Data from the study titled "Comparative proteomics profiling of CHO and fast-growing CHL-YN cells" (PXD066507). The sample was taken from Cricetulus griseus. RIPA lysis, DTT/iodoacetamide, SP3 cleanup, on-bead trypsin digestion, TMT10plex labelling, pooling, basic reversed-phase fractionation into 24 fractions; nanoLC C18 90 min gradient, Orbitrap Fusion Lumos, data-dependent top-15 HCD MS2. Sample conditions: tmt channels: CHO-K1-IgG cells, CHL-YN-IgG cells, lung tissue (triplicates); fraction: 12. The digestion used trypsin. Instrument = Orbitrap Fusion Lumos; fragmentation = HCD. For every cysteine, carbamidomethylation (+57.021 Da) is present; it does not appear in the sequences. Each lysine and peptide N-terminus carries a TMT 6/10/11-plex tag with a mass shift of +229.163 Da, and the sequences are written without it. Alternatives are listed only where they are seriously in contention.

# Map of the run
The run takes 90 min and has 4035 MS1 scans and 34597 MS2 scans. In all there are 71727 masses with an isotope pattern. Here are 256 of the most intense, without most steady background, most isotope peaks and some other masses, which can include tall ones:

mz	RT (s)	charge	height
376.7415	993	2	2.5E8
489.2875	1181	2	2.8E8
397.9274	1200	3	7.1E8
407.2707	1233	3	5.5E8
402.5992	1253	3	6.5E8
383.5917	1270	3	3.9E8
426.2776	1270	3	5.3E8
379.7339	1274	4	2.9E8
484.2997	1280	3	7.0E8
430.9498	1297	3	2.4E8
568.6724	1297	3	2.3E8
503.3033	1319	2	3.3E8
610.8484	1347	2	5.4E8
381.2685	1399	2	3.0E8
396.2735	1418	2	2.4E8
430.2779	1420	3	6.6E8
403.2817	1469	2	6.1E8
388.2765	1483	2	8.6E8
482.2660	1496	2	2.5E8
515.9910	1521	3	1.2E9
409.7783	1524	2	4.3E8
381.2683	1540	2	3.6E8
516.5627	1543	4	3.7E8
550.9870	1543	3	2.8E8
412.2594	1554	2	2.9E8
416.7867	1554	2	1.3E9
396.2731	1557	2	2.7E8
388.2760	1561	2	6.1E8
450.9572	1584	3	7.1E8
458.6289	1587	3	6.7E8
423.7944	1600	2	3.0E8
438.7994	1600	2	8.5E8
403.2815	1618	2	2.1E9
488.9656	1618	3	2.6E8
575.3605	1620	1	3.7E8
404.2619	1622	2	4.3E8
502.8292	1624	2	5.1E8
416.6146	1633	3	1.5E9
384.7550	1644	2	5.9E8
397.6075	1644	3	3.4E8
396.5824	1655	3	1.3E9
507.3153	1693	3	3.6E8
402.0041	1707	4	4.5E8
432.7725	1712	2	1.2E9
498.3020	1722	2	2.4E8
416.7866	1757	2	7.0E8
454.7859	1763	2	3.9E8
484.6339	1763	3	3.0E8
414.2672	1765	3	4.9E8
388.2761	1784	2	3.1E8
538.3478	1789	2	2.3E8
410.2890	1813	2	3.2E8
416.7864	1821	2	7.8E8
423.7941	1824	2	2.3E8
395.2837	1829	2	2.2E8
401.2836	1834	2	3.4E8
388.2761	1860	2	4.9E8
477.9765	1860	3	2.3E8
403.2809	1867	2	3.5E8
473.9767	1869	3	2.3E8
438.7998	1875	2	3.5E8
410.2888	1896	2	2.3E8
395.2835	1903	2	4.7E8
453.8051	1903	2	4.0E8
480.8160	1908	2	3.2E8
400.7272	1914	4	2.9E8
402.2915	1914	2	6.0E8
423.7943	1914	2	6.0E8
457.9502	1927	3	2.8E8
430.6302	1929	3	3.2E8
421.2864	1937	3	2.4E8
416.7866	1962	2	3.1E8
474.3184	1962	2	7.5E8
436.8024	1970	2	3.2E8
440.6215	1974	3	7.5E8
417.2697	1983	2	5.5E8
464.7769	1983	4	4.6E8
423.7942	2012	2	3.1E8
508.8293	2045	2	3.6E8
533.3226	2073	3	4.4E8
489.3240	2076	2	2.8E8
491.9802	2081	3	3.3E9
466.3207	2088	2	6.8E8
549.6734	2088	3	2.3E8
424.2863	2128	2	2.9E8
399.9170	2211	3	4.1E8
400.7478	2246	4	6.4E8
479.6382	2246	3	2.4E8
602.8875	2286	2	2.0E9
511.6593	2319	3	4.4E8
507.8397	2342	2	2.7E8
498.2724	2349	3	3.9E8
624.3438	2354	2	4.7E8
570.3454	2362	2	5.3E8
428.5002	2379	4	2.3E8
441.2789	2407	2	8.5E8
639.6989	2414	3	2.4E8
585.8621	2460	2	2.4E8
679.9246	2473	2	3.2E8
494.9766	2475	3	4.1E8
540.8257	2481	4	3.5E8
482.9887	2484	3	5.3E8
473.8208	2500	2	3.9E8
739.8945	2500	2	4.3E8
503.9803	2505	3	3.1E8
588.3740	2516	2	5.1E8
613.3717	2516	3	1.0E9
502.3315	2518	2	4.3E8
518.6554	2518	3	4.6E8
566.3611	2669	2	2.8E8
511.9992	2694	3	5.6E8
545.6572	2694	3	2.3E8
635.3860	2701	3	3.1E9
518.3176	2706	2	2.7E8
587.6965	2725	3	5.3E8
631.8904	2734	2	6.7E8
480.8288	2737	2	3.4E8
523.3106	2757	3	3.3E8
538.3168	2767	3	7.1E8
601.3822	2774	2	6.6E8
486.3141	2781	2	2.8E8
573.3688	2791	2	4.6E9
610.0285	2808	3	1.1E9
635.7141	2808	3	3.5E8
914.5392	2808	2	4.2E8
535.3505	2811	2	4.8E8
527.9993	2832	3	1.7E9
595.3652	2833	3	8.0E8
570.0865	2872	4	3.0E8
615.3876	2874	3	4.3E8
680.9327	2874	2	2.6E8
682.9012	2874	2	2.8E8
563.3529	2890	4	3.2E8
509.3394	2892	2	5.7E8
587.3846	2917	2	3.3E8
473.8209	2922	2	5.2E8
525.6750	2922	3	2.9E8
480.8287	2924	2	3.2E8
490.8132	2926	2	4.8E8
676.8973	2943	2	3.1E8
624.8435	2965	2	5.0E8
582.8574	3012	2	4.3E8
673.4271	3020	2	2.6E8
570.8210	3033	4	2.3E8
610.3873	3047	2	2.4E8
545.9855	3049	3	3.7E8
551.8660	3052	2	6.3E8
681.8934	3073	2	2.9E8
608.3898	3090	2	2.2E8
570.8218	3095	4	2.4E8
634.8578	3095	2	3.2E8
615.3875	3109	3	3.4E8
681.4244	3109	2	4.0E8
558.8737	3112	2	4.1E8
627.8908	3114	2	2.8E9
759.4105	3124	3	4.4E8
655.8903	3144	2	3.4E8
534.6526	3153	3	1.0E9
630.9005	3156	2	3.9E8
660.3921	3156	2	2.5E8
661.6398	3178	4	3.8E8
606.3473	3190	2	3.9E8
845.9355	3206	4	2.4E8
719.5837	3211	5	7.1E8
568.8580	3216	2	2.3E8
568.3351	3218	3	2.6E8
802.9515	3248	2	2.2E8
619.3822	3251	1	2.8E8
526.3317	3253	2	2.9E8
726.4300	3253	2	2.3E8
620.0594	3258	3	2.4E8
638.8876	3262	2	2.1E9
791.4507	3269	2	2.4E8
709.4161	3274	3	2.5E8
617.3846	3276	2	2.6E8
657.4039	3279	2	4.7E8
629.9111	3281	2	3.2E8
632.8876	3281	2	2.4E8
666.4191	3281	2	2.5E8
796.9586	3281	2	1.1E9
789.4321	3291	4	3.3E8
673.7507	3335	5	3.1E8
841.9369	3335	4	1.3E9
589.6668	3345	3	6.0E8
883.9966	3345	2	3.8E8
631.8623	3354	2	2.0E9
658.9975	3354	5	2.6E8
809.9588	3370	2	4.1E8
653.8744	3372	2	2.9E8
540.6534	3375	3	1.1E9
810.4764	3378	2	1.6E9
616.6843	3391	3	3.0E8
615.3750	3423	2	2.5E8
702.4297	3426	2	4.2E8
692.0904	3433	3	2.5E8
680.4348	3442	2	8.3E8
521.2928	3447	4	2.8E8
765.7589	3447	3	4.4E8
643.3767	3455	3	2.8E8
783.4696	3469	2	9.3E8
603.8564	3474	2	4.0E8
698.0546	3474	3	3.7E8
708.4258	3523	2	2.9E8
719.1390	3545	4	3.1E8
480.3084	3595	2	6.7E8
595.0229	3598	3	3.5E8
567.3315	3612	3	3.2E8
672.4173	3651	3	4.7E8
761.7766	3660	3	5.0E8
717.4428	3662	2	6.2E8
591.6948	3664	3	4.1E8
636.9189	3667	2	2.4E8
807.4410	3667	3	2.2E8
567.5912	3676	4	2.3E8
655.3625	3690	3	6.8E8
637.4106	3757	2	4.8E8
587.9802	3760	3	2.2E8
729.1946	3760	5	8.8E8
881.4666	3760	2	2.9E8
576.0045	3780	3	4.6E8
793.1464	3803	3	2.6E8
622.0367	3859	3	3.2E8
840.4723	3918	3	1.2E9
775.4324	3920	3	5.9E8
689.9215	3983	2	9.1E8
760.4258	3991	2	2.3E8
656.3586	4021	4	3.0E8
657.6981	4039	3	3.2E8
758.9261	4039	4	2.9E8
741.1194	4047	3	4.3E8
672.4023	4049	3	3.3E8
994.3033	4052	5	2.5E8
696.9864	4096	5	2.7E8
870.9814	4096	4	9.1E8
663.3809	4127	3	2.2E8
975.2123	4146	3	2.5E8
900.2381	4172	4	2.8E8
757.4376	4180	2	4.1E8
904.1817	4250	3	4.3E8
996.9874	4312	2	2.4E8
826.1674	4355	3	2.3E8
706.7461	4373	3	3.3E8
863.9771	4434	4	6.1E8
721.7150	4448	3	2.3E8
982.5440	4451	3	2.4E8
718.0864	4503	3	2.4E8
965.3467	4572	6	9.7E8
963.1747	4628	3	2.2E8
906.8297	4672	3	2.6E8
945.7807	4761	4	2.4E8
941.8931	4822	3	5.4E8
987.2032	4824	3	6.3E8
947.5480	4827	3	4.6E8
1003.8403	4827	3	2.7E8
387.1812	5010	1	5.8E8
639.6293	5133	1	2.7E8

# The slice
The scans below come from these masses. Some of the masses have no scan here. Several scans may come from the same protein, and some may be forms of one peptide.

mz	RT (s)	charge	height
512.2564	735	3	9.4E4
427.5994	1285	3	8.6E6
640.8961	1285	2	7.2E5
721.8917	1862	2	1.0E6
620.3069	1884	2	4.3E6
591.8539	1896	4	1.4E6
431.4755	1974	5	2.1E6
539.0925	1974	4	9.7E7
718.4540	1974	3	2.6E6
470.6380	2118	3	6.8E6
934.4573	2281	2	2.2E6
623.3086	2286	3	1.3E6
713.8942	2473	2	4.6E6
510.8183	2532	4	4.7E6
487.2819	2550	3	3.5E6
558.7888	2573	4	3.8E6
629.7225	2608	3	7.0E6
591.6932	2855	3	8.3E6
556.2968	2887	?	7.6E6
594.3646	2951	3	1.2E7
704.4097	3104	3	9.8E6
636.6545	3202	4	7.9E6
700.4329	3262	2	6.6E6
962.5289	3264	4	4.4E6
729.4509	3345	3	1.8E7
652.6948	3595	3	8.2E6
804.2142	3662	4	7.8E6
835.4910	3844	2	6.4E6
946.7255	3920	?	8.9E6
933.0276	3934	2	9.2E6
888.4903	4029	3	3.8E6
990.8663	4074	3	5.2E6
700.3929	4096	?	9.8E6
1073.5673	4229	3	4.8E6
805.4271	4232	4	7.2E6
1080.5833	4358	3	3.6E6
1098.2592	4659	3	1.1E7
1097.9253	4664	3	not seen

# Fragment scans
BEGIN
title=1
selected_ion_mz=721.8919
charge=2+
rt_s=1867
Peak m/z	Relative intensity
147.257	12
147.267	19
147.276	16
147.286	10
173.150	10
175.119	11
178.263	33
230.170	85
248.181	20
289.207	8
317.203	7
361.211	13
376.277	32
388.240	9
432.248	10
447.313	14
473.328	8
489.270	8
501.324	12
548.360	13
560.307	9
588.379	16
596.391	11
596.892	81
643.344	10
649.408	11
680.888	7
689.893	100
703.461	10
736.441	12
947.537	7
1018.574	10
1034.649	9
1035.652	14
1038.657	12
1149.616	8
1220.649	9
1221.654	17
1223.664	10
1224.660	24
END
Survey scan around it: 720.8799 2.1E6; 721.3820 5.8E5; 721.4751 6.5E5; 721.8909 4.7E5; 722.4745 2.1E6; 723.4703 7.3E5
Peaks accounted for: 376.277 (y_1 +K), 447.313 (y_2 +A), 548.360 (y_3 +T), 649.408 (y_4 +T), 736.441 (y_5 +S), 361.211 (b_1 +M), 432.248 (b_2 +A), 489.270 (b_3 +G), 560.307 (b_4 +A), 947.537 (y_8-CH4SO), 1018.574 (y_9-CH4SO), 643.344 (b_5-CH4SO), 689.893 (precursor-CH4SO(2+)), 230.170 (whole tag)
Proposed peptides:
* MAGAM(+15.99)STTAK, confident, 99%

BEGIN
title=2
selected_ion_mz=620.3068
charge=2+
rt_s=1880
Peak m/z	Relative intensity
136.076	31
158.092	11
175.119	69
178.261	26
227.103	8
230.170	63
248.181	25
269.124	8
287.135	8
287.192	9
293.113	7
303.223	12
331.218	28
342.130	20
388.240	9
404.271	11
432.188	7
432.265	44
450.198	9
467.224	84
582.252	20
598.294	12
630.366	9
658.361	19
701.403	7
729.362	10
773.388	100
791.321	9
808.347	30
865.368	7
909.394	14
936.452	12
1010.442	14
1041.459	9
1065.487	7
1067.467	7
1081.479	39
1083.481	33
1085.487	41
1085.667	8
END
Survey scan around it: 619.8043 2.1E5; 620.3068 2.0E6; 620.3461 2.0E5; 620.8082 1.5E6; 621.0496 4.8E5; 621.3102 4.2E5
Peaks accounted for: 175.119 (y_1 +R), 467.224 (y_3 +YE), 582.252 (y_4 +D), 808.347 (y_6 +PE), 909.394 (y_7 +T), 331.218 (b_1 +T), 432.265 (b_2 +T), 658.361 (b_4 +PE), 773.388 (b_5 +D), 936.452 (b_6 +Y), 1065.487 (b_7 +E), 158.092 (y_1-NH3), 287.135 (y_2-NH3), 450.198 (y_3-NH3), 791.321 (y_6-NH3), 303.223 (a_1), 404.271 (a_2), 630.366 (a_4), 227.103 (PE internal), 293.113 (YE internal), 342.130 (PED internal), 136.076 (immonium Y), 230.170 (whole tag)
Proposed peptides:
* TTPEDYER, confident, 99%

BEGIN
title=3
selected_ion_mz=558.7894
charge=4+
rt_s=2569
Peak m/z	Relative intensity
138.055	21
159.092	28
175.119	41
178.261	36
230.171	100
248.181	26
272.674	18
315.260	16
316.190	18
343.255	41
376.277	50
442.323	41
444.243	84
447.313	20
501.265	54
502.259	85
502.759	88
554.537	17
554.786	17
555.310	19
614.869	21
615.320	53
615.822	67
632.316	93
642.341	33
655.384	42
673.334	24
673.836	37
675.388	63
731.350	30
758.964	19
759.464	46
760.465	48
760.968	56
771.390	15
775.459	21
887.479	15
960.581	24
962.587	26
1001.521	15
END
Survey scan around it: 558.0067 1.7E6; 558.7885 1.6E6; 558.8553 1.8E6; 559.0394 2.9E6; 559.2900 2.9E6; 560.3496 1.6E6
Peaks accounted for: 175.119 (y_1 +R), 632.316 (y_5), 502.259 (y_8(2+) +SQR), 673.334 (y_11(2+) +NLD), 887.479 (b_6), 444.243 (b_6(2+)), 1001.521 (b_7 +N), 501.265 (b_7(2+)), 615.320 (b_9(2+) +LD), 771.390 (y_6-NH3), 555.310 (b_3-NH3), 642.341 (b_4-NH3), 554.537 (precursor-NH3(4+)), 159.092 (immonium W), 230.171 (whole tag), 502.759 (y_8(2+) isotope), 554.786 (precursor-NH3(4+) isotope), 615.822 (b_9(2+) isotope), 673.836 (y_11(2+) isotope)
Proposed peptides:
* RGESLDNLDSQRPSSWR, probable, 90%

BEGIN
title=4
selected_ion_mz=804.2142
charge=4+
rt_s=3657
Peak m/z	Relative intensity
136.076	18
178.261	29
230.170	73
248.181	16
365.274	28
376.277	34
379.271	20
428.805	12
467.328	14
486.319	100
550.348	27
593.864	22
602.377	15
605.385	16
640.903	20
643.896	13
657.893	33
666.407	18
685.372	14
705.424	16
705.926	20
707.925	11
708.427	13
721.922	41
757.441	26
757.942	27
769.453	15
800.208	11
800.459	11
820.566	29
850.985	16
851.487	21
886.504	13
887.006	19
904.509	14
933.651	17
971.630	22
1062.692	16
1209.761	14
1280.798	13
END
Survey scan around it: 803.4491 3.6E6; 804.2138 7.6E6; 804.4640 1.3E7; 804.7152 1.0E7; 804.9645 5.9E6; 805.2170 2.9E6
Peaks accounted for: 376.277 (y_1 +K), 820.566 (y_3 +SK), 933.651 (y_4 +I), 467.328 (y_4(2+)), 1062.692 (y_5 +E), 1209.761 (y_6 +F), 605.385 (y_6(2+)), 1280.798 (y_7 +A), 640.903 (y_7(2+)), 705.424 (y_8(2+) +E), 769.453 (y_9(2+) +Q), 850.985 (y_10(2+) +Y), 886.504 (y_11(2+) +A), 379.271 (b_3(2+) +KGI), 428.805 (b_4(2+) +V), 971.630 (b_5 +D), 486.319 (b_5(2+)), 550.348 (b_6(2+) +Q), 593.864 (b_7(2+) +S), 657.893 (b_8(2+) +Q), 721.922 (b_9(2+) +Q), 757.441 (b_10(2+) +A), 136.076 (immonium Y), 230.170 (whole tag), 705.926 (y_8(2+) isotope), 757.942 (b_10(2+) isotope), 851.487 (y_10(2+) isotope), 887.006 (y_11(2+) isotope)
Proposed peptides:
* KGIVDQSQQAYQEAFEISKK, confident, 99%

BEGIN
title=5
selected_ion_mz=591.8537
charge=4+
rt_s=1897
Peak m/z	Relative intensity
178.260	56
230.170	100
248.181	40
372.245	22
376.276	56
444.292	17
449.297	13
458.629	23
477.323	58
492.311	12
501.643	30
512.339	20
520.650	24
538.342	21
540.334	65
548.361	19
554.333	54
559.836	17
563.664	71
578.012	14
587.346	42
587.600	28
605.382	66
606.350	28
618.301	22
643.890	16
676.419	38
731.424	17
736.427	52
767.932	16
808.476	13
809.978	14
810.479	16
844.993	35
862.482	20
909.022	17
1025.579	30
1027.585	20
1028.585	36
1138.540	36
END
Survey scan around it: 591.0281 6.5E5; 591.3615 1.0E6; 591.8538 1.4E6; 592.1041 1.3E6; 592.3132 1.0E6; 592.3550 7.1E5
Peaks accounted for: 376.276 (y_1 +K), 477.323 (y_2 +T), 548.361 (y_3 +A), 605.382 (y_4 +G), 676.419 (y_5 +A), 862.482 (y_7 +GE), 767.932 (y_11(2+)), 458.629 (b_7(3+)), 501.643 (b_8(3+) +E), 520.650 (b_9(3+) +G), 844.993 (b_10(2+) +E), 563.664 (b_10(3+)), 587.346 (b_11(3+) +A), 909.022 (b_12(2+) +G), 606.350 (b_12(3+)), 587.600 (precursor-NH3(4+)), 230.170 (whole tag)
Proposed peptides:
* KGSVKGEEGEAGATK, confident, 99%

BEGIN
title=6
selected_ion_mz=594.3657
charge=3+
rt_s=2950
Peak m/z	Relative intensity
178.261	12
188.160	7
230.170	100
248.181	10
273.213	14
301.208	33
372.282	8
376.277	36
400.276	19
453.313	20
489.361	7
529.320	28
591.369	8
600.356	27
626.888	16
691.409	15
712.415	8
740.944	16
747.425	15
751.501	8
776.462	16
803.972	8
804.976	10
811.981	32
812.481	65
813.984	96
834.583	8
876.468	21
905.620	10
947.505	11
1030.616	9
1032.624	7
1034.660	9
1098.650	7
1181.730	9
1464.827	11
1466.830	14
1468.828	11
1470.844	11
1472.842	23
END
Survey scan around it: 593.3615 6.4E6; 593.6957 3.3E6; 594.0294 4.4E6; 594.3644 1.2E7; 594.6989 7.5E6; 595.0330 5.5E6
Peaks accounted for: 376.277 (y_1 +K), 834.583 (y_3 +TK), 905.620 (y_4 +A), 453.313 (y_4(2+)), 1034.660 (y_5 +E), 1181.730 (y_6 +F), 591.369 (y_6(2+)), 626.888 (y_7(2+) +A), 691.409 (y_8(2+) +E), 740.944 (y_9(2+) +V), 301.208 (b_1 +A), 400.276 (b_2 +V), 529.320 (b_3 +E), 600.356 (b_4 +A), 747.425 (b_5 +F), 876.468 (b_6 +E), 947.505 (b_7 +A), 273.213 (a_1), 372.282 (a_2), 230.170 (whole tag)
Proposed peptides:
* AVEAFEATKK, confident, 99%

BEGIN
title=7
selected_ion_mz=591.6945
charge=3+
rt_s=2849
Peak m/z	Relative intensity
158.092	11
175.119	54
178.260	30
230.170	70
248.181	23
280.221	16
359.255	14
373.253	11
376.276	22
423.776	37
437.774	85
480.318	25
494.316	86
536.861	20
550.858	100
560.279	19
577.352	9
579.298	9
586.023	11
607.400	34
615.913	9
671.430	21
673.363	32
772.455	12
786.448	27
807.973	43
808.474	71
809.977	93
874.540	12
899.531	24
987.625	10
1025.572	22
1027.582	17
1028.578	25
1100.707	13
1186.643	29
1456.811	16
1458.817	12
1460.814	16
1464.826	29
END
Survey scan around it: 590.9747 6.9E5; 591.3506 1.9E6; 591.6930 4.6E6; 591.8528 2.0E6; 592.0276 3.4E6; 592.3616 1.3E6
Peaks accounted for: 175.119 (y_1 +R), 560.279 (y_4 +QQE), 673.363 (y_5 +L), 786.448 (y_6 +L), 899.531 (y_7 +L), 1028.578 (y_8 +E), 1186.643 (y_10 +GT), 373.253 (b_3(2+) +KGT), 874.540 (b_4 +E), 437.774 (b_4(2+)), 987.625 (b_5 +L), 494.316 (b_5(2+)), 1100.707 (b_6 +L), 550.858 (b_6(2+)), 607.400 (b_7(2+) +L), 671.430 (b_8(2+) +Q), 158.092 (y_1-NH3), 586.023 (precursor-NH3(3+)), 230.170 (whole tag)
Proposed peptides:
* KGTELLLQQER, confident, 99%

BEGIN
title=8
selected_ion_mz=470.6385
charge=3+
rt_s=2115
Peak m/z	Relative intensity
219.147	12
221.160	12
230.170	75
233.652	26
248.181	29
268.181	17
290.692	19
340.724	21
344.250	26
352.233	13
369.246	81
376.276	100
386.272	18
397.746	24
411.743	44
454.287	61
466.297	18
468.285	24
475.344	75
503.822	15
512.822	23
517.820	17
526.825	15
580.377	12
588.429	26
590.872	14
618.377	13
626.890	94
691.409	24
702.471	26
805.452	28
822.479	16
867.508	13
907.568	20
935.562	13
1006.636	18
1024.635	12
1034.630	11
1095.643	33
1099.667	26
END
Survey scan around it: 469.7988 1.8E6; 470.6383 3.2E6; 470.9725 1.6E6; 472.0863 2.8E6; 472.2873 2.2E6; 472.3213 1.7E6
Peaks accounted for: 376.276 (y_1 +K), 475.344 (y_2 +V), 588.429 (y_3 +L), 702.471 (y_4 +N), 1024.635 (y_7 +PPQ), 512.822 (y_7(2+)), 386.272 (b_1 +R), 580.377 (b_3 +PP), 290.692 (b_3(2+)), 822.479 (b_5 +QN), 411.743 (b_5(2+)), 935.562 (b_6 +L), 468.285 (b_6(2+)), 1034.630 (b_7 +V), 517.820 (b_7(2+)), 466.297 (b_2-NH3), 233.652 (b_2-NH3(2+)), 691.409 (b_4-NH3), 805.452 (b_5-NH3), 907.568 (a_6), 1006.636 (a_7), 230.170 (whole tag)
Proposed peptides:
* RPPQNLVK, confident, 99%

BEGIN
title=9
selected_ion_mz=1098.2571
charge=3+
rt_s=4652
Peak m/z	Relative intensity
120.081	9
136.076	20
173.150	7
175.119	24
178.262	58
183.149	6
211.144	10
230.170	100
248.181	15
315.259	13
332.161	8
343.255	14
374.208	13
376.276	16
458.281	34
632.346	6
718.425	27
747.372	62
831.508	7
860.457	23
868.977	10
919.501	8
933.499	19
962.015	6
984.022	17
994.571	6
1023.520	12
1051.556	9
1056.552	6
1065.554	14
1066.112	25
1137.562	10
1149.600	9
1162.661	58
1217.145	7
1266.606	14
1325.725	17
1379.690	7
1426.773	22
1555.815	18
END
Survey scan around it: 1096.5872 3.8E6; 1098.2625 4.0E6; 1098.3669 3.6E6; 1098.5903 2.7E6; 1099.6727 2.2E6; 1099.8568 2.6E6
Peaks accounted for: 175.119 (y_1 +R), 718.425 (y_6), 831.508 (y_7 +L), 994.571 (y_8 +Y), 1162.661 (y_10 +PA), 1325.725 (y_11 +Y), 1426.773 (y_12 +T), 1555.815 (y_13 +E), 343.255 (b_1 +L), 458.281 (b_2 +D), 632.346 (b_4 +SS), 747.372 (b_5 +D), 860.457 (b_6 +I), 1023.520 (b_7 +Y), 1137.562 (b_8 +N), 1266.606 (b_9 +E), 1379.690 (b_10 +L), 868.977 (b_11(2+) +K), 933.499 (b_12(2+) +E), 984.022 (b_13(2+) +T), 1065.554 (b_14(2+) +Y), 1149.600 (b_16(2+) +PA), 1056.552 (b_14-H2O(2+)), 315.259 (a_1), 183.149 (LP-CO internal), 211.144 (LP internal), 332.161 (YPA internal), 374.208 (YLP internal), 136.076 (immonium Y), 230.170 (whole tag)
Proposed peptides:
* LDSSDIYNELKETYPAYLPLYVAR at M+1, confident, 99%

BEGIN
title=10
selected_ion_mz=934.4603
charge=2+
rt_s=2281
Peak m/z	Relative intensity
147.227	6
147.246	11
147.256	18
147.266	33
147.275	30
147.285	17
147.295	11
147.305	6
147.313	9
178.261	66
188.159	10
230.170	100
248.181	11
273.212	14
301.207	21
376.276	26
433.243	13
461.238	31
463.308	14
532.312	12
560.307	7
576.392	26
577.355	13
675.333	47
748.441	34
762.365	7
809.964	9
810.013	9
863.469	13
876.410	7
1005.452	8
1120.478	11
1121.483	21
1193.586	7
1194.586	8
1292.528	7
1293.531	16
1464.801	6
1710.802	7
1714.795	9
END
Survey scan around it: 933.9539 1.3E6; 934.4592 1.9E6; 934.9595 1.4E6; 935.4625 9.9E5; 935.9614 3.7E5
Peaks accounted for: 376.276 (y_1 +K), 463.308 (y_2 +S), 576.392 (y_3 +L), 748.441 (y_5 +GD), 863.469 (y_6 +N(+0.98)), 1193.586 (y_9 +SNE), 301.207 (b_1 +A), 461.238 (b_2 +C), 560.307 (b_3 +V), 675.333 (b_4 +D), 762.365 (b_5 +S), 876.410 (b_6 +N), 1005.452 (b_7 +E), 1120.478 (b_8 +N(+0.98)), 1292.528 (b_10 +GD), 273.212 (a_1), 433.243 (a_2), 532.312 (a_3), 230.170 (whole tag), 1194.586 (y_9 isotope)
Proposed peptides:
* ACVDSNEN(+0.98)GDLSK, confident, 99%

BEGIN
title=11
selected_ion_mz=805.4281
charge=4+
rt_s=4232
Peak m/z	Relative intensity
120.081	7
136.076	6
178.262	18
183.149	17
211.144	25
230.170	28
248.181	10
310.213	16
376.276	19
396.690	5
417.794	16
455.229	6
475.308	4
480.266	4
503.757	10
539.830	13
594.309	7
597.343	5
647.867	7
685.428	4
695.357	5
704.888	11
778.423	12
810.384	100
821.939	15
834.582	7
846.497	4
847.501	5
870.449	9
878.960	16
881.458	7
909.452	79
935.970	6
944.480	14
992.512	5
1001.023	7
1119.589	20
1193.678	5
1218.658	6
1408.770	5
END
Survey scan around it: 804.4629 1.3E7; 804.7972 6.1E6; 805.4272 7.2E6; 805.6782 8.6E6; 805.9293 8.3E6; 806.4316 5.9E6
Peaks accounted for: 376.276 (y_1 +K), 834.582 (y_3 +TK), 417.794 (y_3(2+)), 475.308 (y_4(2+) +D), 539.830 (y_5(2+) +E), 1193.678 (y_6 +D), 597.343 (y_6(2+)), 647.867 (y_7(2+) +T), 1408.770 (y_8 +N), 704.888 (y_8(2+)), 778.423 (y_9(2+) +F), 821.939 (y_10(2+) +S), 878.960 (y_11(2+) +N), 944.480 (y_12(2+) +M), 1001.023 (y_13(2+) +L), 480.266 (b_2 +SY), 594.309 (b_3 +N), 695.357 (b_4 +T), 810.384 (b_5 +D), 909.452 (b_6 +V), 1119.589 (b_8 +PL), 1218.658 (b_9 +V), 870.449 (y_11-NH3(2+)), 935.970 (y_12-NH3(2+)), 992.512 (y_13-NH3(2+)), 881.458 (a_6), 183.149 (PL-CO internal), 211.144 (PL internal), 310.213 (VPL internal), 120.081 (immonium F), 136.076 (immonium Y), 230.170 (whole tag)
Proposed peptides:
* SYNTDVPLVLMNSFNTDEDTKK, confident, 99%

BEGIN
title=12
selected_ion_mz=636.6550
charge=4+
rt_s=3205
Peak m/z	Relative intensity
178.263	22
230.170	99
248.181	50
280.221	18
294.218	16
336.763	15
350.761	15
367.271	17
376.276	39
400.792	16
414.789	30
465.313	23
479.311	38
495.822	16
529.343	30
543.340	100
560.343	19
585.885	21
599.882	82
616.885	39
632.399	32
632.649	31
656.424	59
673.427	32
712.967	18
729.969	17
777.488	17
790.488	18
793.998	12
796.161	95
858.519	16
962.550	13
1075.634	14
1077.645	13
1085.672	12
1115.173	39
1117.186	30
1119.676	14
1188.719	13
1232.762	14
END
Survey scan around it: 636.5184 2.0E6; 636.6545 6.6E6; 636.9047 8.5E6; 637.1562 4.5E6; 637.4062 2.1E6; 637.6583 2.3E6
Peaks accounted for: 376.276 (y_1 +K), 367.271 (y_2(2+) +K), 495.822 (y_4(2+) +QE), 1119.676 (y_5 +E), 560.343 (y_5(2+)), 1232.762 (y_6 +L), 616.885 (y_6(2+)), 673.427 (y_7(2+) +L), 729.969 (y_8(2+) +L), 793.998 (y_9(2+) +Q), 858.519 (y_10(2+) +E), 294.218 (b_1(2+) +K), 350.761 (b_2(2+) +L), 414.789 (b_3(2+) +Q), 479.311 (b_4(2+) +E), 1085.672 (b_5 +Q), 543.340 (b_5(2+)), 599.882 (b_6(2+) +L), 656.424 (b_7(2+) +L), 712.967 (b_8(2+) +L), 777.488 (b_9(2+) +E), 632.399 (precursor-NH3(4+)), 230.170 (whole tag), 632.649 (precursor-NH3(4+) isotope)
Proposed peptides:
* KLQEQLLLEQEKK, confident, 99%

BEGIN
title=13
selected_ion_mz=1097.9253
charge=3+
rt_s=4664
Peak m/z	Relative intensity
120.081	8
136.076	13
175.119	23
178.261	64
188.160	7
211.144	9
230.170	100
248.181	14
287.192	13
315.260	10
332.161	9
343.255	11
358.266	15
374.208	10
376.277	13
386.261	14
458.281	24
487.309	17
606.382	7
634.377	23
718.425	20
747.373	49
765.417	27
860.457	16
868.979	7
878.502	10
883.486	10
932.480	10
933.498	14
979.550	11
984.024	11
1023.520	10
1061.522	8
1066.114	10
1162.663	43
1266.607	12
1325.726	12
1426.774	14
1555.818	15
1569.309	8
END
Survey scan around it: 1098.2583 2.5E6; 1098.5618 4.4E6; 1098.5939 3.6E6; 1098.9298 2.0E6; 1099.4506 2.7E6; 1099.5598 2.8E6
Peaks accounted for: 175.119 (y_1 +R), 718.425 (y_6), 1162.663 (y_10), 1325.726 (y_11 +Y), 1426.774 (y_12 +T), 1555.818 (y_13 +E), 343.255 (b_1 +L), 458.281 (b_2 +D), 747.373 (b_5 +SSD), 860.457 (b_6 +I), 1023.520 (b_7 +Y), 1266.607 (b_9 +NE), 868.979 (b_11(2+) +LK), 933.498 (b_12(2+) +E), 984.024 (b_13(2+) +T), 315.260 (a_1), 211.144 (LP internal), 332.161 (YPA internal), 374.208 (YLP internal), 487.309 (KE internal), 136.076 (immonium Y), 230.170 (whole tag)
Proposed peptides:
* LDSSDIYNELKETYPAYLPLYVAR, confident, 99%

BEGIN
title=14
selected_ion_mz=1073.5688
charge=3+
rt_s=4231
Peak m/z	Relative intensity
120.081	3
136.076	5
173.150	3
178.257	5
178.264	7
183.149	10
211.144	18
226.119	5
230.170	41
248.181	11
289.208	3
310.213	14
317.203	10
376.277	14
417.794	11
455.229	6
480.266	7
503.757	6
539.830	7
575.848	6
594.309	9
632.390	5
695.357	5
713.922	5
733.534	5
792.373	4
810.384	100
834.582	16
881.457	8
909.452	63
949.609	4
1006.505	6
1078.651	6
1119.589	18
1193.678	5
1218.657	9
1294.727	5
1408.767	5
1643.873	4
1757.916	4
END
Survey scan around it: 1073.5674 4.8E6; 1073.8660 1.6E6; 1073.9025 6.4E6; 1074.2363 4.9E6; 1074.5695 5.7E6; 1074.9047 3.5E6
The same neutral mass as scan 11, in a different charge state and at about the same time. Shared peaks include that scan's b_8, b_9, y_1, y_3, y_3(2+), y_5(2+), y_6 and y_8.
Peaks accounted for: 376.277 (y_1 +K), 733.534 (y_2 +K), 834.582 (y_3 +T), 417.794 (y_3(2+)), 949.609 (y_4 +D), 1078.651 (y_5 +E), 539.830 (y_5(2+)), 1193.678 (y_6 +D), 1294.727 (y_7 +T), 1408.767 (y_8 +N), 317.203 (b_1 +S), 480.266 (b_2 +Y), 594.309 (b_3 +N), 695.357 (b_4 +T), 810.384 (b_5 +D), 909.452 (b_6 +V), 1006.505 (b_7 +P), 1119.589 (b_8 +L), 1218.657 (b_9 +V), 792.373 (b_5-H2O), 289.208 (a_1), 881.457 (a_6), 183.149 (PL-CO internal), 211.144 (PL internal), 310.213 (VPL internal), 120.081 (immonium F), 136.076 (immonium Y), 230.170 (whole tag)
Proposed peptides:
* SYNTDVPLVLMNSFNTDEDTKK, confident, 99%

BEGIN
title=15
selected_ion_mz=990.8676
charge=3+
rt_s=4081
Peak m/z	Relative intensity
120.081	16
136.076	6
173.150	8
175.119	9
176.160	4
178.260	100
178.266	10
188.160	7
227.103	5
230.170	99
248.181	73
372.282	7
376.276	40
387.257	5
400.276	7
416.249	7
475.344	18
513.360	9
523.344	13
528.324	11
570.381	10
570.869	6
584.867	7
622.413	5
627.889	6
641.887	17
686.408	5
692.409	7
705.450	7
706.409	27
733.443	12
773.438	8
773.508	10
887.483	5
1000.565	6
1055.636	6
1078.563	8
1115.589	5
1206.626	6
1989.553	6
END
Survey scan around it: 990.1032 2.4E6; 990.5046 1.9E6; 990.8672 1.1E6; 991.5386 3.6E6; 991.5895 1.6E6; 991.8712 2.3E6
Peaks accounted for: 376.276 (y_1 +K), 523.344 (y_2 +F), 686.408 (y_3 +Y), 773.438 (y_4 +S), 887.483 (y_5 +N), 1000.565 (y_6 +L), 1115.589 (y_7 +D), 416.249 (b_1 +W), 773.508 (b_2 +K), 387.257 (b_2(2+)), 1055.636 (b_5 +PAN), 528.324 (b_5(2+)), 584.867 (b_6(2+) +L), 641.887 (b_7(2+) +N), 706.409 (b_8(2+) +E), 120.081 (immonium F), 136.076 (immonium Y), 230.170 (whole tag)
Proposed peptides:
* WKPANLNEVTDEDLNSYFK, confident, 99%

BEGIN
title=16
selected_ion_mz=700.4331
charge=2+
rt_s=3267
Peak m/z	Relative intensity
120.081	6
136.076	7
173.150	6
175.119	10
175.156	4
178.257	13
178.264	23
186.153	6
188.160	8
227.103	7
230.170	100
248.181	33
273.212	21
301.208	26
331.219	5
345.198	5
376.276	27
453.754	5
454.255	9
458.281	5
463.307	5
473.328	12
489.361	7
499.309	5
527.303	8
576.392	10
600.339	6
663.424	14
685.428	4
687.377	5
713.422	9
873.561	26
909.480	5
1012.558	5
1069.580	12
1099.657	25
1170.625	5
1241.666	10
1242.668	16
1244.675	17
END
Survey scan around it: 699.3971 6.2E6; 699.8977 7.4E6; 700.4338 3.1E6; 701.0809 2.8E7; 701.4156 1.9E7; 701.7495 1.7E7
Peaks accounted for: 376.276 (y_1 +K), 489.361 (y_2 +L), 576.392 (y_3 +S), 663.424 (y_4 +S), 873.561 (y_6 +PL), 1099.657 (y_8 +PE), 301.208 (b_1 +A), 527.303 (b_3 +PE), 273.212 (a_1), 499.309 (a_3), 230.170 (whole tag)
Proposed peptides:
* APEPLSSLK, confident, 99%

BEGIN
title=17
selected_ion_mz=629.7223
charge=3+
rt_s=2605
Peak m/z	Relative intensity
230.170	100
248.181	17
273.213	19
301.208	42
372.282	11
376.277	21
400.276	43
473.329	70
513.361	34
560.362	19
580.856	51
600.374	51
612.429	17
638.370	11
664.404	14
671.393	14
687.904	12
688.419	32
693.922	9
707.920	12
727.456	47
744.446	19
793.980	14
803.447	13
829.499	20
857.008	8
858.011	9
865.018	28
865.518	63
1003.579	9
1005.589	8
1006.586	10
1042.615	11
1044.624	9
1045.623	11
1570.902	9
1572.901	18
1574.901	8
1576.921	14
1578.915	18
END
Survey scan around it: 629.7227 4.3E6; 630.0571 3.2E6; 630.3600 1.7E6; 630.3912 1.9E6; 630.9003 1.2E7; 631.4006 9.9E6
Peaks accounted for: 376.277 (y_1 +K), 473.329 (y_2 +P), 560.362 (y_3 +S), 688.419 (y_4 +Q), 803.447 (y_5 +D), 580.856 (y_6(2+) +K), 638.370 (y_7(2+) +D), 687.904 (y_8(2+) +V), 744.446 (y_9(2+) +L), 793.980 (y_10(2+) +V), 301.208 (b_1 +A), 400.276 (b_2 +V), 513.361 (b_3 +L), 612.429 (b_4 +V), 727.456 (b_5 +D), 600.374 (b_7(2+) +KD), 664.404 (b_8(2+) +Q), 707.920 (b_9(2+) +S), 671.393 (y_4-NH3), 273.213 (a_1), 372.282 (a_2), 230.170 (whole tag)
Proposed peptides:
* AVLVDKDQSPK, confident, 99%

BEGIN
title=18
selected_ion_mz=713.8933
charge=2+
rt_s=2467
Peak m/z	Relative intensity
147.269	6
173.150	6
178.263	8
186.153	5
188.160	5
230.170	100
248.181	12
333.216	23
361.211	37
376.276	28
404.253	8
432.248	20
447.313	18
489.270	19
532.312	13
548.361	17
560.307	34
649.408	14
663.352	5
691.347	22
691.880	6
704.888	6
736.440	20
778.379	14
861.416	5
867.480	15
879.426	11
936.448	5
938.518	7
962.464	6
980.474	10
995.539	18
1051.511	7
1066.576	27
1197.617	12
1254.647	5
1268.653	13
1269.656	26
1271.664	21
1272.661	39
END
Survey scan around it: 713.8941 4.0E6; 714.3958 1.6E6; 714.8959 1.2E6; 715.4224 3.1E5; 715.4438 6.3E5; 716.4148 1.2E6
Compared with scan 1, this peptide measures about 16.00 Da lighter. Recurring here: scan 1's b_2, b_3, b_4, y_1, y_2, y_3, y_4 and y_5.
Peaks accounted for: 376.276 (y_1 +K), 447.313 (y_2 +A), 548.361 (y_3 +T), 649.408 (y_4 +T), 736.440 (y_5 +S), 867.480 (y_6 +M), 938.518 (y_7 +A), 995.539 (y_8 +G), 1066.576 (y_9 +A), 361.211 (b_1 +M), 432.248 (b_2 +A), 489.270 (b_3 +G), 560.307 (b_4 +A), 691.347 (b_5 +M), 778.379 (b_6 +S), 879.426 (b_7 +T), 980.474 (b_8 +T), 1051.511 (b_9 +A), 861.416 (b_7-H2O), 962.464 (b_8-H2O), 333.216 (a_1), 404.253 (a_2), 532.312 (a_4), 663.352 (a_5), 704.888 (precursor-H2O(2+)), 230.170 (whole tag)
Proposed peptides:
* MAGAMSTTAK, confident, 99%

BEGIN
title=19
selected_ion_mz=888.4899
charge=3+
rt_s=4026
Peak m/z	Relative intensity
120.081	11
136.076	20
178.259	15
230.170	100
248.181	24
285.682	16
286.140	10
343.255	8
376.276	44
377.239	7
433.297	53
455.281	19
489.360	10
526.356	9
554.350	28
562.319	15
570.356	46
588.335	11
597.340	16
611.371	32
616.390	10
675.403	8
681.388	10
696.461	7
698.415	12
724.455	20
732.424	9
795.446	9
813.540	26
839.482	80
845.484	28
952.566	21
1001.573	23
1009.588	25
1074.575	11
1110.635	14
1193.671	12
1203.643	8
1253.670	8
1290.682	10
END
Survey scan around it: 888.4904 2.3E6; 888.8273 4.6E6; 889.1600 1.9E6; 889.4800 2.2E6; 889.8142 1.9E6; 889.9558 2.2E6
Peaks accounted for: 376.276 (y_1 +K), 489.360 (y_2 +L), 813.540 (y_5 +PNL), 616.390 (y_8(2+) +RYV), 795.446 (y_11(2+) +END), 377.239 (b_1 +F), 562.319 (b_3 +GQ), 675.403 (b_4 +L), 732.424 (b_5 +G), 1074.575 (b_8 +LND), 120.081 (immonium F), 136.076 (immonium Y), 230.170 (whole tag)
Proposed peptides:
* FGQLGLNDENDRYVPNLLK, confident, 99%

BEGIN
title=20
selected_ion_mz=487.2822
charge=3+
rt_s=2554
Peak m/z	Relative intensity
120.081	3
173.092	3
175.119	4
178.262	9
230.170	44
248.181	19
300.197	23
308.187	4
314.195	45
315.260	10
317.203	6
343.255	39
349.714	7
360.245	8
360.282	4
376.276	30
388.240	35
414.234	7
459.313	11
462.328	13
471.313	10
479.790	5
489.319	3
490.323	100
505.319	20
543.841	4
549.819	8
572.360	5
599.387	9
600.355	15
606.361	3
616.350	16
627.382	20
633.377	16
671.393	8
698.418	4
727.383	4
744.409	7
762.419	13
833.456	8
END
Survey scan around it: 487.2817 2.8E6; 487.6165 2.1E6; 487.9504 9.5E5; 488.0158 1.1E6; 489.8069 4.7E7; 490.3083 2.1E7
Peaks accounted for: 376.276 (y_1 +K), 505.319 (y_2 +E), 633.377 (y_3 +Q), 762.419 (y_4 +E), 833.456 (y_5 +A), 343.255 (b_1 +L), 490.323 (b_2 +F), 627.382 (b_3 +H), 314.195 (b_3(2+)), 698.418 (b_4 +A), 349.714 (b_4(2+)), 414.234 (b_5(2+) +E), 616.350 (y_3-NH3), 308.187 (y_3-H2O(2+)), 744.409 (y_4-H2O), 315.260 (a_1), 462.328 (a_2), 599.387 (a_3), 120.081 (immonium F), 230.170 (whole tag)
Proposed peptides:
* LFHAEQEK, confident, 99%

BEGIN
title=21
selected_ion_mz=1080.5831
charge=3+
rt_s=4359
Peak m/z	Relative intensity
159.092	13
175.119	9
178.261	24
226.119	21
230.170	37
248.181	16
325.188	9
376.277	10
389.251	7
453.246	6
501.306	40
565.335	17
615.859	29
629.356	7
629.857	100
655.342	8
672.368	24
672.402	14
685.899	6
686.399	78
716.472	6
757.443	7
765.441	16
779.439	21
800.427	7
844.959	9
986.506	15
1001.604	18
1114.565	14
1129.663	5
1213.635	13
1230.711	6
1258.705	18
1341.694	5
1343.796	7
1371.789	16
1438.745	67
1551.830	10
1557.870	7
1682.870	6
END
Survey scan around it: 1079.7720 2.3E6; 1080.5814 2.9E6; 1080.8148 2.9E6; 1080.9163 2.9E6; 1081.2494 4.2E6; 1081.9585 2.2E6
Peaks accounted for: 175.119 (y_1 +R), 389.251 (y_3 +TL), 672.368 (y_6 +PGE), 800.427 (y_7 +Q), 986.506 (y_8 +W), 1114.565 (y_9 +Q), 1213.635 (y_10 +V), 1341.694 (y_11 +Q), 1438.745 (y_12 +P), 1551.830 (y_13 +L), 1682.870 (y_14 +M), 716.472 (b_2 +EK), 1001.604 (b_5 +LGD), 501.306 (b_5(2+)), 1129.663 (b_6 +Q), 565.335 (b_6(2+)), 1258.705 (b_7 +E), 629.857 (b_7(2+)), 1371.789 (b_8 +L), 686.399 (b_8(2+)), 1557.870 (b_9 +W), 779.439 (b_9(2+)), 844.959 (b_10(2+) +M), 655.342 (y_6-NH3), 1230.711 (a_7), 1343.796 (a_8), 226.119 (PQ internal), 325.188 (PQV internal), 453.246 (PQVQ internal), 159.092 (immonium W), 230.170 (whole tag)
Proposed peptides:
* EKLGDQELWMLPQVQWQPGETLR, confident, 99%

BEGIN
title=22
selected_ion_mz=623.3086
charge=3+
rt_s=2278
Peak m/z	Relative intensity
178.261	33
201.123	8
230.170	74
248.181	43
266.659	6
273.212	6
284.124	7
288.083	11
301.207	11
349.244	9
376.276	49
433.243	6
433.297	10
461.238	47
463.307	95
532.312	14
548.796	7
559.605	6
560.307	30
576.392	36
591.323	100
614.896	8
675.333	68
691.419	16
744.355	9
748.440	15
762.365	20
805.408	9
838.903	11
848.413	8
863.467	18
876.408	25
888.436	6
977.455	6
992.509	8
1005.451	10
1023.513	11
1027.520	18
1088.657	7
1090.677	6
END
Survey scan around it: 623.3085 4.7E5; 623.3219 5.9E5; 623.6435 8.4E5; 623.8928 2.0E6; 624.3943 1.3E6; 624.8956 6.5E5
Same neutral mass as scan 10, in a different charge state and at about the same time. Shared peaks include scan 10's b_5, b_6, b_7, y_1, y_2, y_3, y_5 and y_6.
Peaks accounted for: 376.276 (y_1 +K), 463.307 (y_2 +S), 576.392 (y_3 +L), 691.419 (y_4 +D), 748.440 (y_5 +G), 863.467 (y_6 +N(+0.98)), 992.509 (y_7 +E), 301.207 (b_1 +A), 461.238 (b_2 +C), 560.307 (b_3 +V), 675.333 (b_4 +D), 762.365 (b_5 +S), 876.408 (b_6 +N), 1005.451 (b_7 +E), 744.355 (b_5-H2O), 273.212 (a_1), 433.243 (a_2), 532.312 (a_3), 848.413 (a_6), 977.455 (a_7), 201.123 (LS internal), 288.083 (N(+0.98)GD internal), 230.170 (whole tag)
Proposed peptides:
* ACVDSNEN(+0.98)GDLSK, confident, 99%

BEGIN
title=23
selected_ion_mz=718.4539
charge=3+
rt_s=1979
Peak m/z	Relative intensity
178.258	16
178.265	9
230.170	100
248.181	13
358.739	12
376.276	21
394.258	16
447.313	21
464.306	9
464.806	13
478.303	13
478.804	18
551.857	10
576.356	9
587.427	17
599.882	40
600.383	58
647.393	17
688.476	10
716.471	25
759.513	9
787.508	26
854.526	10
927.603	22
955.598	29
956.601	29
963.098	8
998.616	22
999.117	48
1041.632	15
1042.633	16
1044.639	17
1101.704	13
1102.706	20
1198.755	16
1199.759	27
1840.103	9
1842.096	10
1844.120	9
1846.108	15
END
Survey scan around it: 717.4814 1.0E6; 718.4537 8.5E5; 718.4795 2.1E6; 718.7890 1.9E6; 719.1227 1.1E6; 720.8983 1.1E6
Peaks accounted for: 376.276 (y_1 +K), 447.313 (y_2 +A), 576.356 (y_3 +E), 647.393 (y_4 +A), 1101.704 (y_6 +PK), 1198.755 (y_7 +P), 599.882 (y_7(2+)), 587.427 (b_1 +K), 716.471 (b_2 +E), 358.739 (b_2(2+)), 787.508 (b_3 +A), 394.258 (b_3(2+)), 955.598 (b_5 +PA), 478.303 (b_5(2+)), 688.476 (a_2), 759.513 (a_3), 927.603 (a_5), 230.170 (whole tag), 600.383 (y_7(2+) isotope), 956.601 (b_5 isotope)
Proposed peptides:
* KEAPAPPKAEAK, confident, 99%

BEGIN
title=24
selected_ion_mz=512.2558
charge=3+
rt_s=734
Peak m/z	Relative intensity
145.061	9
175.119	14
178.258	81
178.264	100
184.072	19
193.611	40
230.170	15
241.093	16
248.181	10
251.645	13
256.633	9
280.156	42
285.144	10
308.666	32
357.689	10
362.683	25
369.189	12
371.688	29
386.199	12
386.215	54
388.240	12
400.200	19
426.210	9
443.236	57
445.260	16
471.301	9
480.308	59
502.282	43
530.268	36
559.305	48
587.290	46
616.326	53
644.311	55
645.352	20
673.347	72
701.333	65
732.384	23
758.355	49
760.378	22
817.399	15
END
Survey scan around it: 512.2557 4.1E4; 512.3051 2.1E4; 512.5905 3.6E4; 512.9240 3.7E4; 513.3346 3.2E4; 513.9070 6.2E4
Peaks accounted for: none
Proposed peptides: none found

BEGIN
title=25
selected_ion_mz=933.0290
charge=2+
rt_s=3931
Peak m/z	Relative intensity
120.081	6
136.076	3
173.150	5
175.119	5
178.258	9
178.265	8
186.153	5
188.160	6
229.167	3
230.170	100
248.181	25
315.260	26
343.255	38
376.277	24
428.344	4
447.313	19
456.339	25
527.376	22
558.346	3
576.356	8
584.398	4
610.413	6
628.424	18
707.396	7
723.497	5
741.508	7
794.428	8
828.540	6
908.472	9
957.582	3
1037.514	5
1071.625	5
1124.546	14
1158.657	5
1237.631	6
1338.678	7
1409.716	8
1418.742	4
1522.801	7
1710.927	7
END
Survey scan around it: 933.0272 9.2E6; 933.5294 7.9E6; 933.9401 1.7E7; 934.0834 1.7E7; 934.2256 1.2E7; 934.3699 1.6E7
Peaks accounted for: 376.277 (y_1 +K), 447.313 (y_2 +A), 576.356 (y_3 +E), 707.396 (y_4 +M), 794.428 (y_5 +S), 908.472 (y_6 +N), 1037.514 (y_7 +E), 1124.546 (y_8 +S), 1237.631 (y_9 +L), 1338.678 (y_10 +T), 1409.716 (y_11 +A), 1522.801 (y_12 +L), 343.255 (b_1 +I), 456.339 (b_2 +L), 527.376 (b_3 +A), 628.424 (b_4 +T), 741.508 (b_5 +L), 828.540 (b_6 +S), 957.582 (b_7 +E), 1071.625 (b_8 +N), 1158.657 (b_9 +S), 1418.742 (b_11 +ME), 558.346 (y_3-H2O), 610.413 (b_4-H2O), 723.497 (b_5-H2O), 315.260 (a_1), 428.344 (a_2), 230.170 (whole tag)
Proposed peptides:
* ILATLSENSMEAK, confident, 99%

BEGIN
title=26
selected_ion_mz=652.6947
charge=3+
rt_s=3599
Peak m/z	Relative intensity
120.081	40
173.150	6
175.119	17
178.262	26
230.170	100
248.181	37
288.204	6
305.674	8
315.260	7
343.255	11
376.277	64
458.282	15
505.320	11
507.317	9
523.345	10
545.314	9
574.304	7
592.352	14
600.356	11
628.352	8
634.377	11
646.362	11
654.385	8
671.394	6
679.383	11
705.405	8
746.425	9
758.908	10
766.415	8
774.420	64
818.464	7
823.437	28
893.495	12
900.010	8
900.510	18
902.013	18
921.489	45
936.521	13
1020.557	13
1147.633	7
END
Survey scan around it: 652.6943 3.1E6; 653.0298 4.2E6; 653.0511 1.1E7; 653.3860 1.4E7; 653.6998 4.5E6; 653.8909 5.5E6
Peaks accounted for: 376.277 (y_1 +K), 505.320 (y_2 +E), 592.352 (y_3 +S), 679.383 (y_4 +S), 766.415 (y_5 +S), 823.437 (y_6 +G), 936.521 (y_7 +L), 343.255 (b_1 +L), 458.282 (b_2 +D), 545.314 (b_3 +S), 646.362 (b_4 +T), 774.420 (b_5 +Q), 921.489 (b_6 +F), 1020.557 (b_7 +V), 628.352 (b_4-H2O), 315.260 (a_1), 746.425 (a_5), 893.495 (a_6), 120.081 (immonium F), 230.170 (whole tag)
Proposed peptides:
* LDSTQFVLGSSSEK, confident, 99%

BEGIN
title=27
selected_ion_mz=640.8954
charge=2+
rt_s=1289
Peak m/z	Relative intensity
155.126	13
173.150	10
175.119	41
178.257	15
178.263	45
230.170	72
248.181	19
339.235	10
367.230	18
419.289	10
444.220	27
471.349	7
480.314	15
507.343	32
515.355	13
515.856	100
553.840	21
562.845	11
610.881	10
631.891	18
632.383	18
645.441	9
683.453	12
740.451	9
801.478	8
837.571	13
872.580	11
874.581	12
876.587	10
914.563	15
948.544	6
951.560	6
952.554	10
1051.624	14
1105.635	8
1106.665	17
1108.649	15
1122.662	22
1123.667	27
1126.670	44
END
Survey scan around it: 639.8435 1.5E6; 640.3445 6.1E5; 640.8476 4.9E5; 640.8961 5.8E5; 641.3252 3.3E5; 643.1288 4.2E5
Peaks accounted for: 175.119 (y_1 +R), 444.220 (y_4 +PGD), 801.478 (y_5 +K), 914.563 (y_6 +L), 367.230 (b_1 +H), 480.314 (b_2 +L), 837.571 (b_3 +K), 1106.665 (b_6 +PGD), 553.840 (b_6(2+)), 339.235 (a_1), 631.891 (precursor-H2O(2+)), 632.383 (precursor-NH3(2+)), 230.170 (whole tag)
Proposed peptides:
* HLKPGDR, probable, 90%

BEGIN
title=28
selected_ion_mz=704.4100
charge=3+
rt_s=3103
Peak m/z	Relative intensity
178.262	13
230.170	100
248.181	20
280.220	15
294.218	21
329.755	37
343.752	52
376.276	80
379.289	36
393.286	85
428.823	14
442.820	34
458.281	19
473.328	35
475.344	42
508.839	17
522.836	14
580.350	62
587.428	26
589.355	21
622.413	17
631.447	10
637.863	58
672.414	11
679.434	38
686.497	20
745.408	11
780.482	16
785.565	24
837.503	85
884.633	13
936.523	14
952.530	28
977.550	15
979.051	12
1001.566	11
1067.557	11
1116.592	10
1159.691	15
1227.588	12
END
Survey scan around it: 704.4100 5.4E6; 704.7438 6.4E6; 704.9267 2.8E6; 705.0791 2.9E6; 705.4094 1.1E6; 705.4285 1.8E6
Peaks accounted for: 376.276 (y_1 +K), 475.344 (y_2 +V), 622.413 (y_3 +F), 679.434 (y_4 +G), 780.482 (y_5 +T), 837.503 (y_6 +G), 952.530 (y_7 +N(+0.98)), 1067.557 (y_8 +D), 1227.588 (y_9 +C), 587.428 (b_1 +K), 294.218 (b_1(2+)), 686.497 (b_2 +V), 343.752 (b_2(2+)), 785.565 (b_3 +V), 393.286 (b_3(2+)), 884.633 (b_4 +V), 442.820 (b_4(2+)), 522.836 (b_5(2+) +C), 1159.691 (b_6 +D), 580.350 (b_6(2+)), 637.863 (b_7(2+) +N(+0.98)), 745.408 (b_10(2+) +GTG), 230.170 (whole tag)
Proposed peptides:
* KVVVCDN(+0.98)GTGFVK, confident, 99%

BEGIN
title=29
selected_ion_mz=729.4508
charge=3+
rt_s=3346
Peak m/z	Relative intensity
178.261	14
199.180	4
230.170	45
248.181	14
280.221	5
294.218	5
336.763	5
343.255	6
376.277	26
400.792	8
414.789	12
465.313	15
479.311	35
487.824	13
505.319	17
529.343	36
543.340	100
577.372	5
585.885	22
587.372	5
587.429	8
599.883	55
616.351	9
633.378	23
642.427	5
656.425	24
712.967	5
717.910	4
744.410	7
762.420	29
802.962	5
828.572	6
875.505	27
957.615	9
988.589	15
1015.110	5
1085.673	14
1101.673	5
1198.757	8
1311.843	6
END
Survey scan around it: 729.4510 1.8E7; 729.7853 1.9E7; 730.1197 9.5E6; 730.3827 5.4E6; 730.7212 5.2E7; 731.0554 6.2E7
Relative to scan 12, this peptide measures about 357.26 Da lighter. The peaks in common include scan 12's b_3(2+), b_4(2+), b_5, b_5(2+), b_6(2+), b_7(2+), b_8(2+) and y_1. Shifted by that mass: that scan's y_5 to 762.420 (y_4 here), y_6 to 875.505 (y_5 here).
Peaks accounted for: 376.277 (y_1 +K), 505.319 (y_2 +E), 633.378 (y_3 +Q), 762.420 (y_4 +E), 875.505 (y_5 +L), 988.589 (y_6 +L), 1101.673 (y_7 +L), 587.429 (b_1 +K), 294.218 (b_1(2+)), 828.572 (b_3 +LQ), 414.789 (b_3(2+)), 957.615 (b_4 +E), 479.311 (b_4(2+)), 1085.673 (b_5 +Q), 543.340 (b_5(2+)), 1198.757 (b_6 +L), 599.883 (b_6(2+)), 1311.843 (b_7 +L), 656.425 (b_7(2+)), 712.967 (b_8(2+) +L), 616.351 (y_3-NH3), 744.410 (y_4-H2O), 230.170 (whole tag)
Proposed peptides:
* KLQEQLLLEQEK, confident, 99%

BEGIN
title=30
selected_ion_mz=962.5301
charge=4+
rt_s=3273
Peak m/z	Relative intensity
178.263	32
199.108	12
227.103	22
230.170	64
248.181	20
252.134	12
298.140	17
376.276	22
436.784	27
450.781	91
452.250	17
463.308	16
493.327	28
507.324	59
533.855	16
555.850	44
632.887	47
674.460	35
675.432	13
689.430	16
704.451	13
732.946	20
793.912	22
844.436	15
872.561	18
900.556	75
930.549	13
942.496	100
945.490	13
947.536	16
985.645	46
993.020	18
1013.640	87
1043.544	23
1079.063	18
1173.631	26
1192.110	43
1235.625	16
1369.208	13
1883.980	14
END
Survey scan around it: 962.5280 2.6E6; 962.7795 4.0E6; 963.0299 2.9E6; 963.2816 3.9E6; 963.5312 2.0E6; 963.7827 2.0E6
Peaks accounted for: 376.276 (y_1 +K), 463.308 (y_2 +S), 704.451 (y_5 +AGL), 947.536 (y_8 +GGE), 1173.631 (y_10 +PE), 793.912 (y_13(2+) +PCR), 844.436 (y_14(2+) +T), 1883.980 (y_16 +PV), 942.496 (y_16(2+)), 993.020 (y_17(2+) +T), 1043.544 (y_18(2+) +T), 1079.063 (y_19(2+) +A), 1192.110 (y_21(2+) +PE), 1235.625 (y_22(2+) +S), 1369.208 (y_25(2+) +PGL), 945.490 (y_26(3+) +P), 674.460 (b_2 +SK), 900.556 (b_4 +PE), 450.781 (b_4(2+)), 1013.640 (b_5 +L), 507.324 (b_5(2+)), 555.850 (b_6(2+) +P), 632.887 (b_8(2+) +PG), 689.430 (b_9(2+) +L), 732.946 (b_10(2+) +S), 872.561 (a_4), 985.645 (a_5), 199.108 (TP internal), 227.103 (PE internal), 252.134 (PPG internal), 298.140 (PEA internal), 452.250 (PPGLS internal), 230.170 (whole tag)
Proposed peptides:
* SKPELPPGLSPEATTPVTPCRPEGGEAGLSK, confident, 98%

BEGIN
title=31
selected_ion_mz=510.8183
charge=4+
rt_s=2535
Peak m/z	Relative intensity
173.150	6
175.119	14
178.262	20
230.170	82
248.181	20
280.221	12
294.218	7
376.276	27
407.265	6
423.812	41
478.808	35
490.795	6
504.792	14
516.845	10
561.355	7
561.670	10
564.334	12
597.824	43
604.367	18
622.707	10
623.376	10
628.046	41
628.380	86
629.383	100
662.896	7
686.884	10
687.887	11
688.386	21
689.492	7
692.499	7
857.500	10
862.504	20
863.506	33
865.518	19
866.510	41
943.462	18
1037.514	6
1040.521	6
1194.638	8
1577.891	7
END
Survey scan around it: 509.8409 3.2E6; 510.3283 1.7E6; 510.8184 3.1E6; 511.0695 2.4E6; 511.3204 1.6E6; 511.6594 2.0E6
Peaks accounted for: 376.276 (y_1 +K), 423.812 (y_3(2+) +LK), 516.845 (y_5(2+) +AD), 662.896 (y_7(2+) +YE), 561.355 (y_8(3+) +K), 504.792 (b_4(2+)), 1194.638 (b_6 +AD), 597.824 (b_6(2+)), 862.504 (b_3-NH3), 230.170 (whole tag)
Proposed peptides:
* EKYEADLKK, confident, 99%

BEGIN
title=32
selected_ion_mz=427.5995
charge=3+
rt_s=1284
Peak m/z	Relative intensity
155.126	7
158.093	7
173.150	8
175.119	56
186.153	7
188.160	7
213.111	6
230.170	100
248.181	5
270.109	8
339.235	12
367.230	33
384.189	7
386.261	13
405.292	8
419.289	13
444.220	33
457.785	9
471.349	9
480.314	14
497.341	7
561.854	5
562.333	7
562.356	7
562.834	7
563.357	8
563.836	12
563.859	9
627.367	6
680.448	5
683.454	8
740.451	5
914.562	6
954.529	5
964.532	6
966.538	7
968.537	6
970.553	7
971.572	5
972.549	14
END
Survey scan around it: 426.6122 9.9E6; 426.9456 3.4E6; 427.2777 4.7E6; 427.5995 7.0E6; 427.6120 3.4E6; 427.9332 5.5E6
The same neutral mass as scan 27, at another charge and at about the same time. Shared peaks include that scan's b_1, b_2, y_1, y_4 and y_6.
Peaks accounted for: 175.119 (y_1 +R), 444.220 (y_4 +PGD), 914.562 (y_6 +LK), 457.785 (y_6(2+)), 367.230 (b_1 +H), 480.314 (b_2 +L), 419.289 (b_3(2+) +K), 158.093 (y_1-NH3), 339.235 (a_1), 270.109 (PGD internal), 627.367 (KPGD internal), 230.170 (whole tag)
Proposed peptides:
* HLKPGDR, confident, 98%

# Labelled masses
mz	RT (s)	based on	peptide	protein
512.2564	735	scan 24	unassigned	-
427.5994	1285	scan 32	HLKPGDR	Sord
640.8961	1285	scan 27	HLKPGDR	Sord
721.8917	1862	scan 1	MAGAM(+15.99)STTAK	Charged multivesicular body protein 2b-like protein (A0A061I2E2)
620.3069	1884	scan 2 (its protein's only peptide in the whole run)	TTPEDYER	NmrA-like family domain-containing protein 1 (A0A8C2QGV8) (rests on one peptide)
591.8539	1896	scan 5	KGSVKGEEGEAGATK	Inositol 1,4,5-trisphosphate receptor (A0A8C2LFY5)
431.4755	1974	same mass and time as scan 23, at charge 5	KEAPAPPKAEAK	Large ribosomal subunit protein uL23 (A0A3L7GLT3)
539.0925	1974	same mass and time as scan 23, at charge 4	KEAPAPPKAEAK	Large ribosomal subunit protein uL23 (A0A3L7GLT3)
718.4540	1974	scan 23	KEAPAPPKAEAK	Large ribosomal subunit protein uL23 (A0A3L7GLT3)
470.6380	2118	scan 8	RPPQNLVK	Lmo7
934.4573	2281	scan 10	ACVDSNEN(+0.98)GDLSK	Tpp2
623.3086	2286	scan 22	ACVDSNEN(+0.98)GDLSK	Tpp2
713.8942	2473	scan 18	MAGAMSTTAK	Charged multivesicular body protein 2b-like protein (A0A061I2E2)
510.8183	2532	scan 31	EKYEADLKK	Cnot3
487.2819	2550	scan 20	LFHAEQEK	Inositol 1,4,5-trisphosphate receptor (A0A8C2LFY5)
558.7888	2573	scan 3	RGESLDNLDSQRPSSWR	Lmo7
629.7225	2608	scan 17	AVLVDKDQSPK	Hibch
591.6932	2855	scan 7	KGTELLLQQER	Leucyl-cystinyl aminopeptidase (A0A061IDG6)
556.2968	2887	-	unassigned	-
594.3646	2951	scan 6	AVEAFEATKK	Sord
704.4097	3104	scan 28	KVVVCDN(+0.98)GTGFVK	Actin-related protein 2 (A0A8C2QJM9)
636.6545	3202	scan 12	KLQEQLLLEQEKK	Lmo7
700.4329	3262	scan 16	APEPLSSLK	Cnot3
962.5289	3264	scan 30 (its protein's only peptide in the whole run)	SKPELPPGLSPEATTPVTPCRPEGGEAGLSK	Pym1 (rests on one peptide)
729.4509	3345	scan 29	KLQEQLLLEQEK	Lmo7
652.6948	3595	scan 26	LDSTQFVLGSSSEK	Lmo7
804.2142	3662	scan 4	KGIVDQSQQAYQEAFEISKK	Ywhaz
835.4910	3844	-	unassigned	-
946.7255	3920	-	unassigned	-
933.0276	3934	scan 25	ILATLSENSMEAK	Mrpl46
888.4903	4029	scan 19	FGQLGLNDENDRYVPNLLK	Herc4
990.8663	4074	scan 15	WKPANLNEVTDEDLNSYFK	Hibch
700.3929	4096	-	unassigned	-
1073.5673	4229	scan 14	SYNTDVPLVLMNSFNTDEDTKK	UGP2
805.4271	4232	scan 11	SYNTDVPLVLMNSFNTDEDTKK	UGP2
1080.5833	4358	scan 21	EKLGDQELWMLPQVQWQPGETLR	Mrpl46
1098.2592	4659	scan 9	LDSSDIYNELKETYPAYLPLYVAR at M+1	Tpp2
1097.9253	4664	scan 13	LDSSDIYNELKETYPAYLPLYVAR	Tpp2

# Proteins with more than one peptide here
- Scans 3, 8, 12, 26 and 29: 5 peptides of LIM domain only protein 7 isoform X2 (Lmo7, A0A9J7HDT4). These scans cover residues 367-374, 380-393, 782-794 and 978-994 of its 1152 residues.
- Scans 5 and 20: 2 peptides of Inositol 1,4,5-trisphosphate receptor (A0A8C2LFY5). These scans cover residues 243-250 and 1133-1147 of its 2672 residues.
- Scans 6, 27 and 32: 2 peptides of Sorbitol dehydrogenase (Sord, G3H0S4). These scans cover residues 85-91 and 331-340 of its 357 residues.
- Scans 9, 10, 13 and 22: 2 peptides of Tripeptidyl-peptidase 2 (Tpp2, A0A8C2M662). These scans cover residues 208-220 and 1049-1072 of its 1262 residues.
- Scans 15 and 17: 2 peptides of 3-hydroxyisobutyryl-CoA hydrolase (Hibch, A0A8C2M4P8). These scans cover residues 347-376 of its 385 residues.
- Scans 16 and 31: 2 peptides of CCR4-NOT transcription complex subunit 3 (Cnot3, A0A9J7KCT1). These scans cover residues 42-50 and 536-544 of its 753 residues.
- Scans 21 and 25: 2 peptides of Large ribosomal subunit protein mL46 (Mrpl46, A0A8C2LH65). These scans cover residues 164-186 and 192-204 of its 280 residues.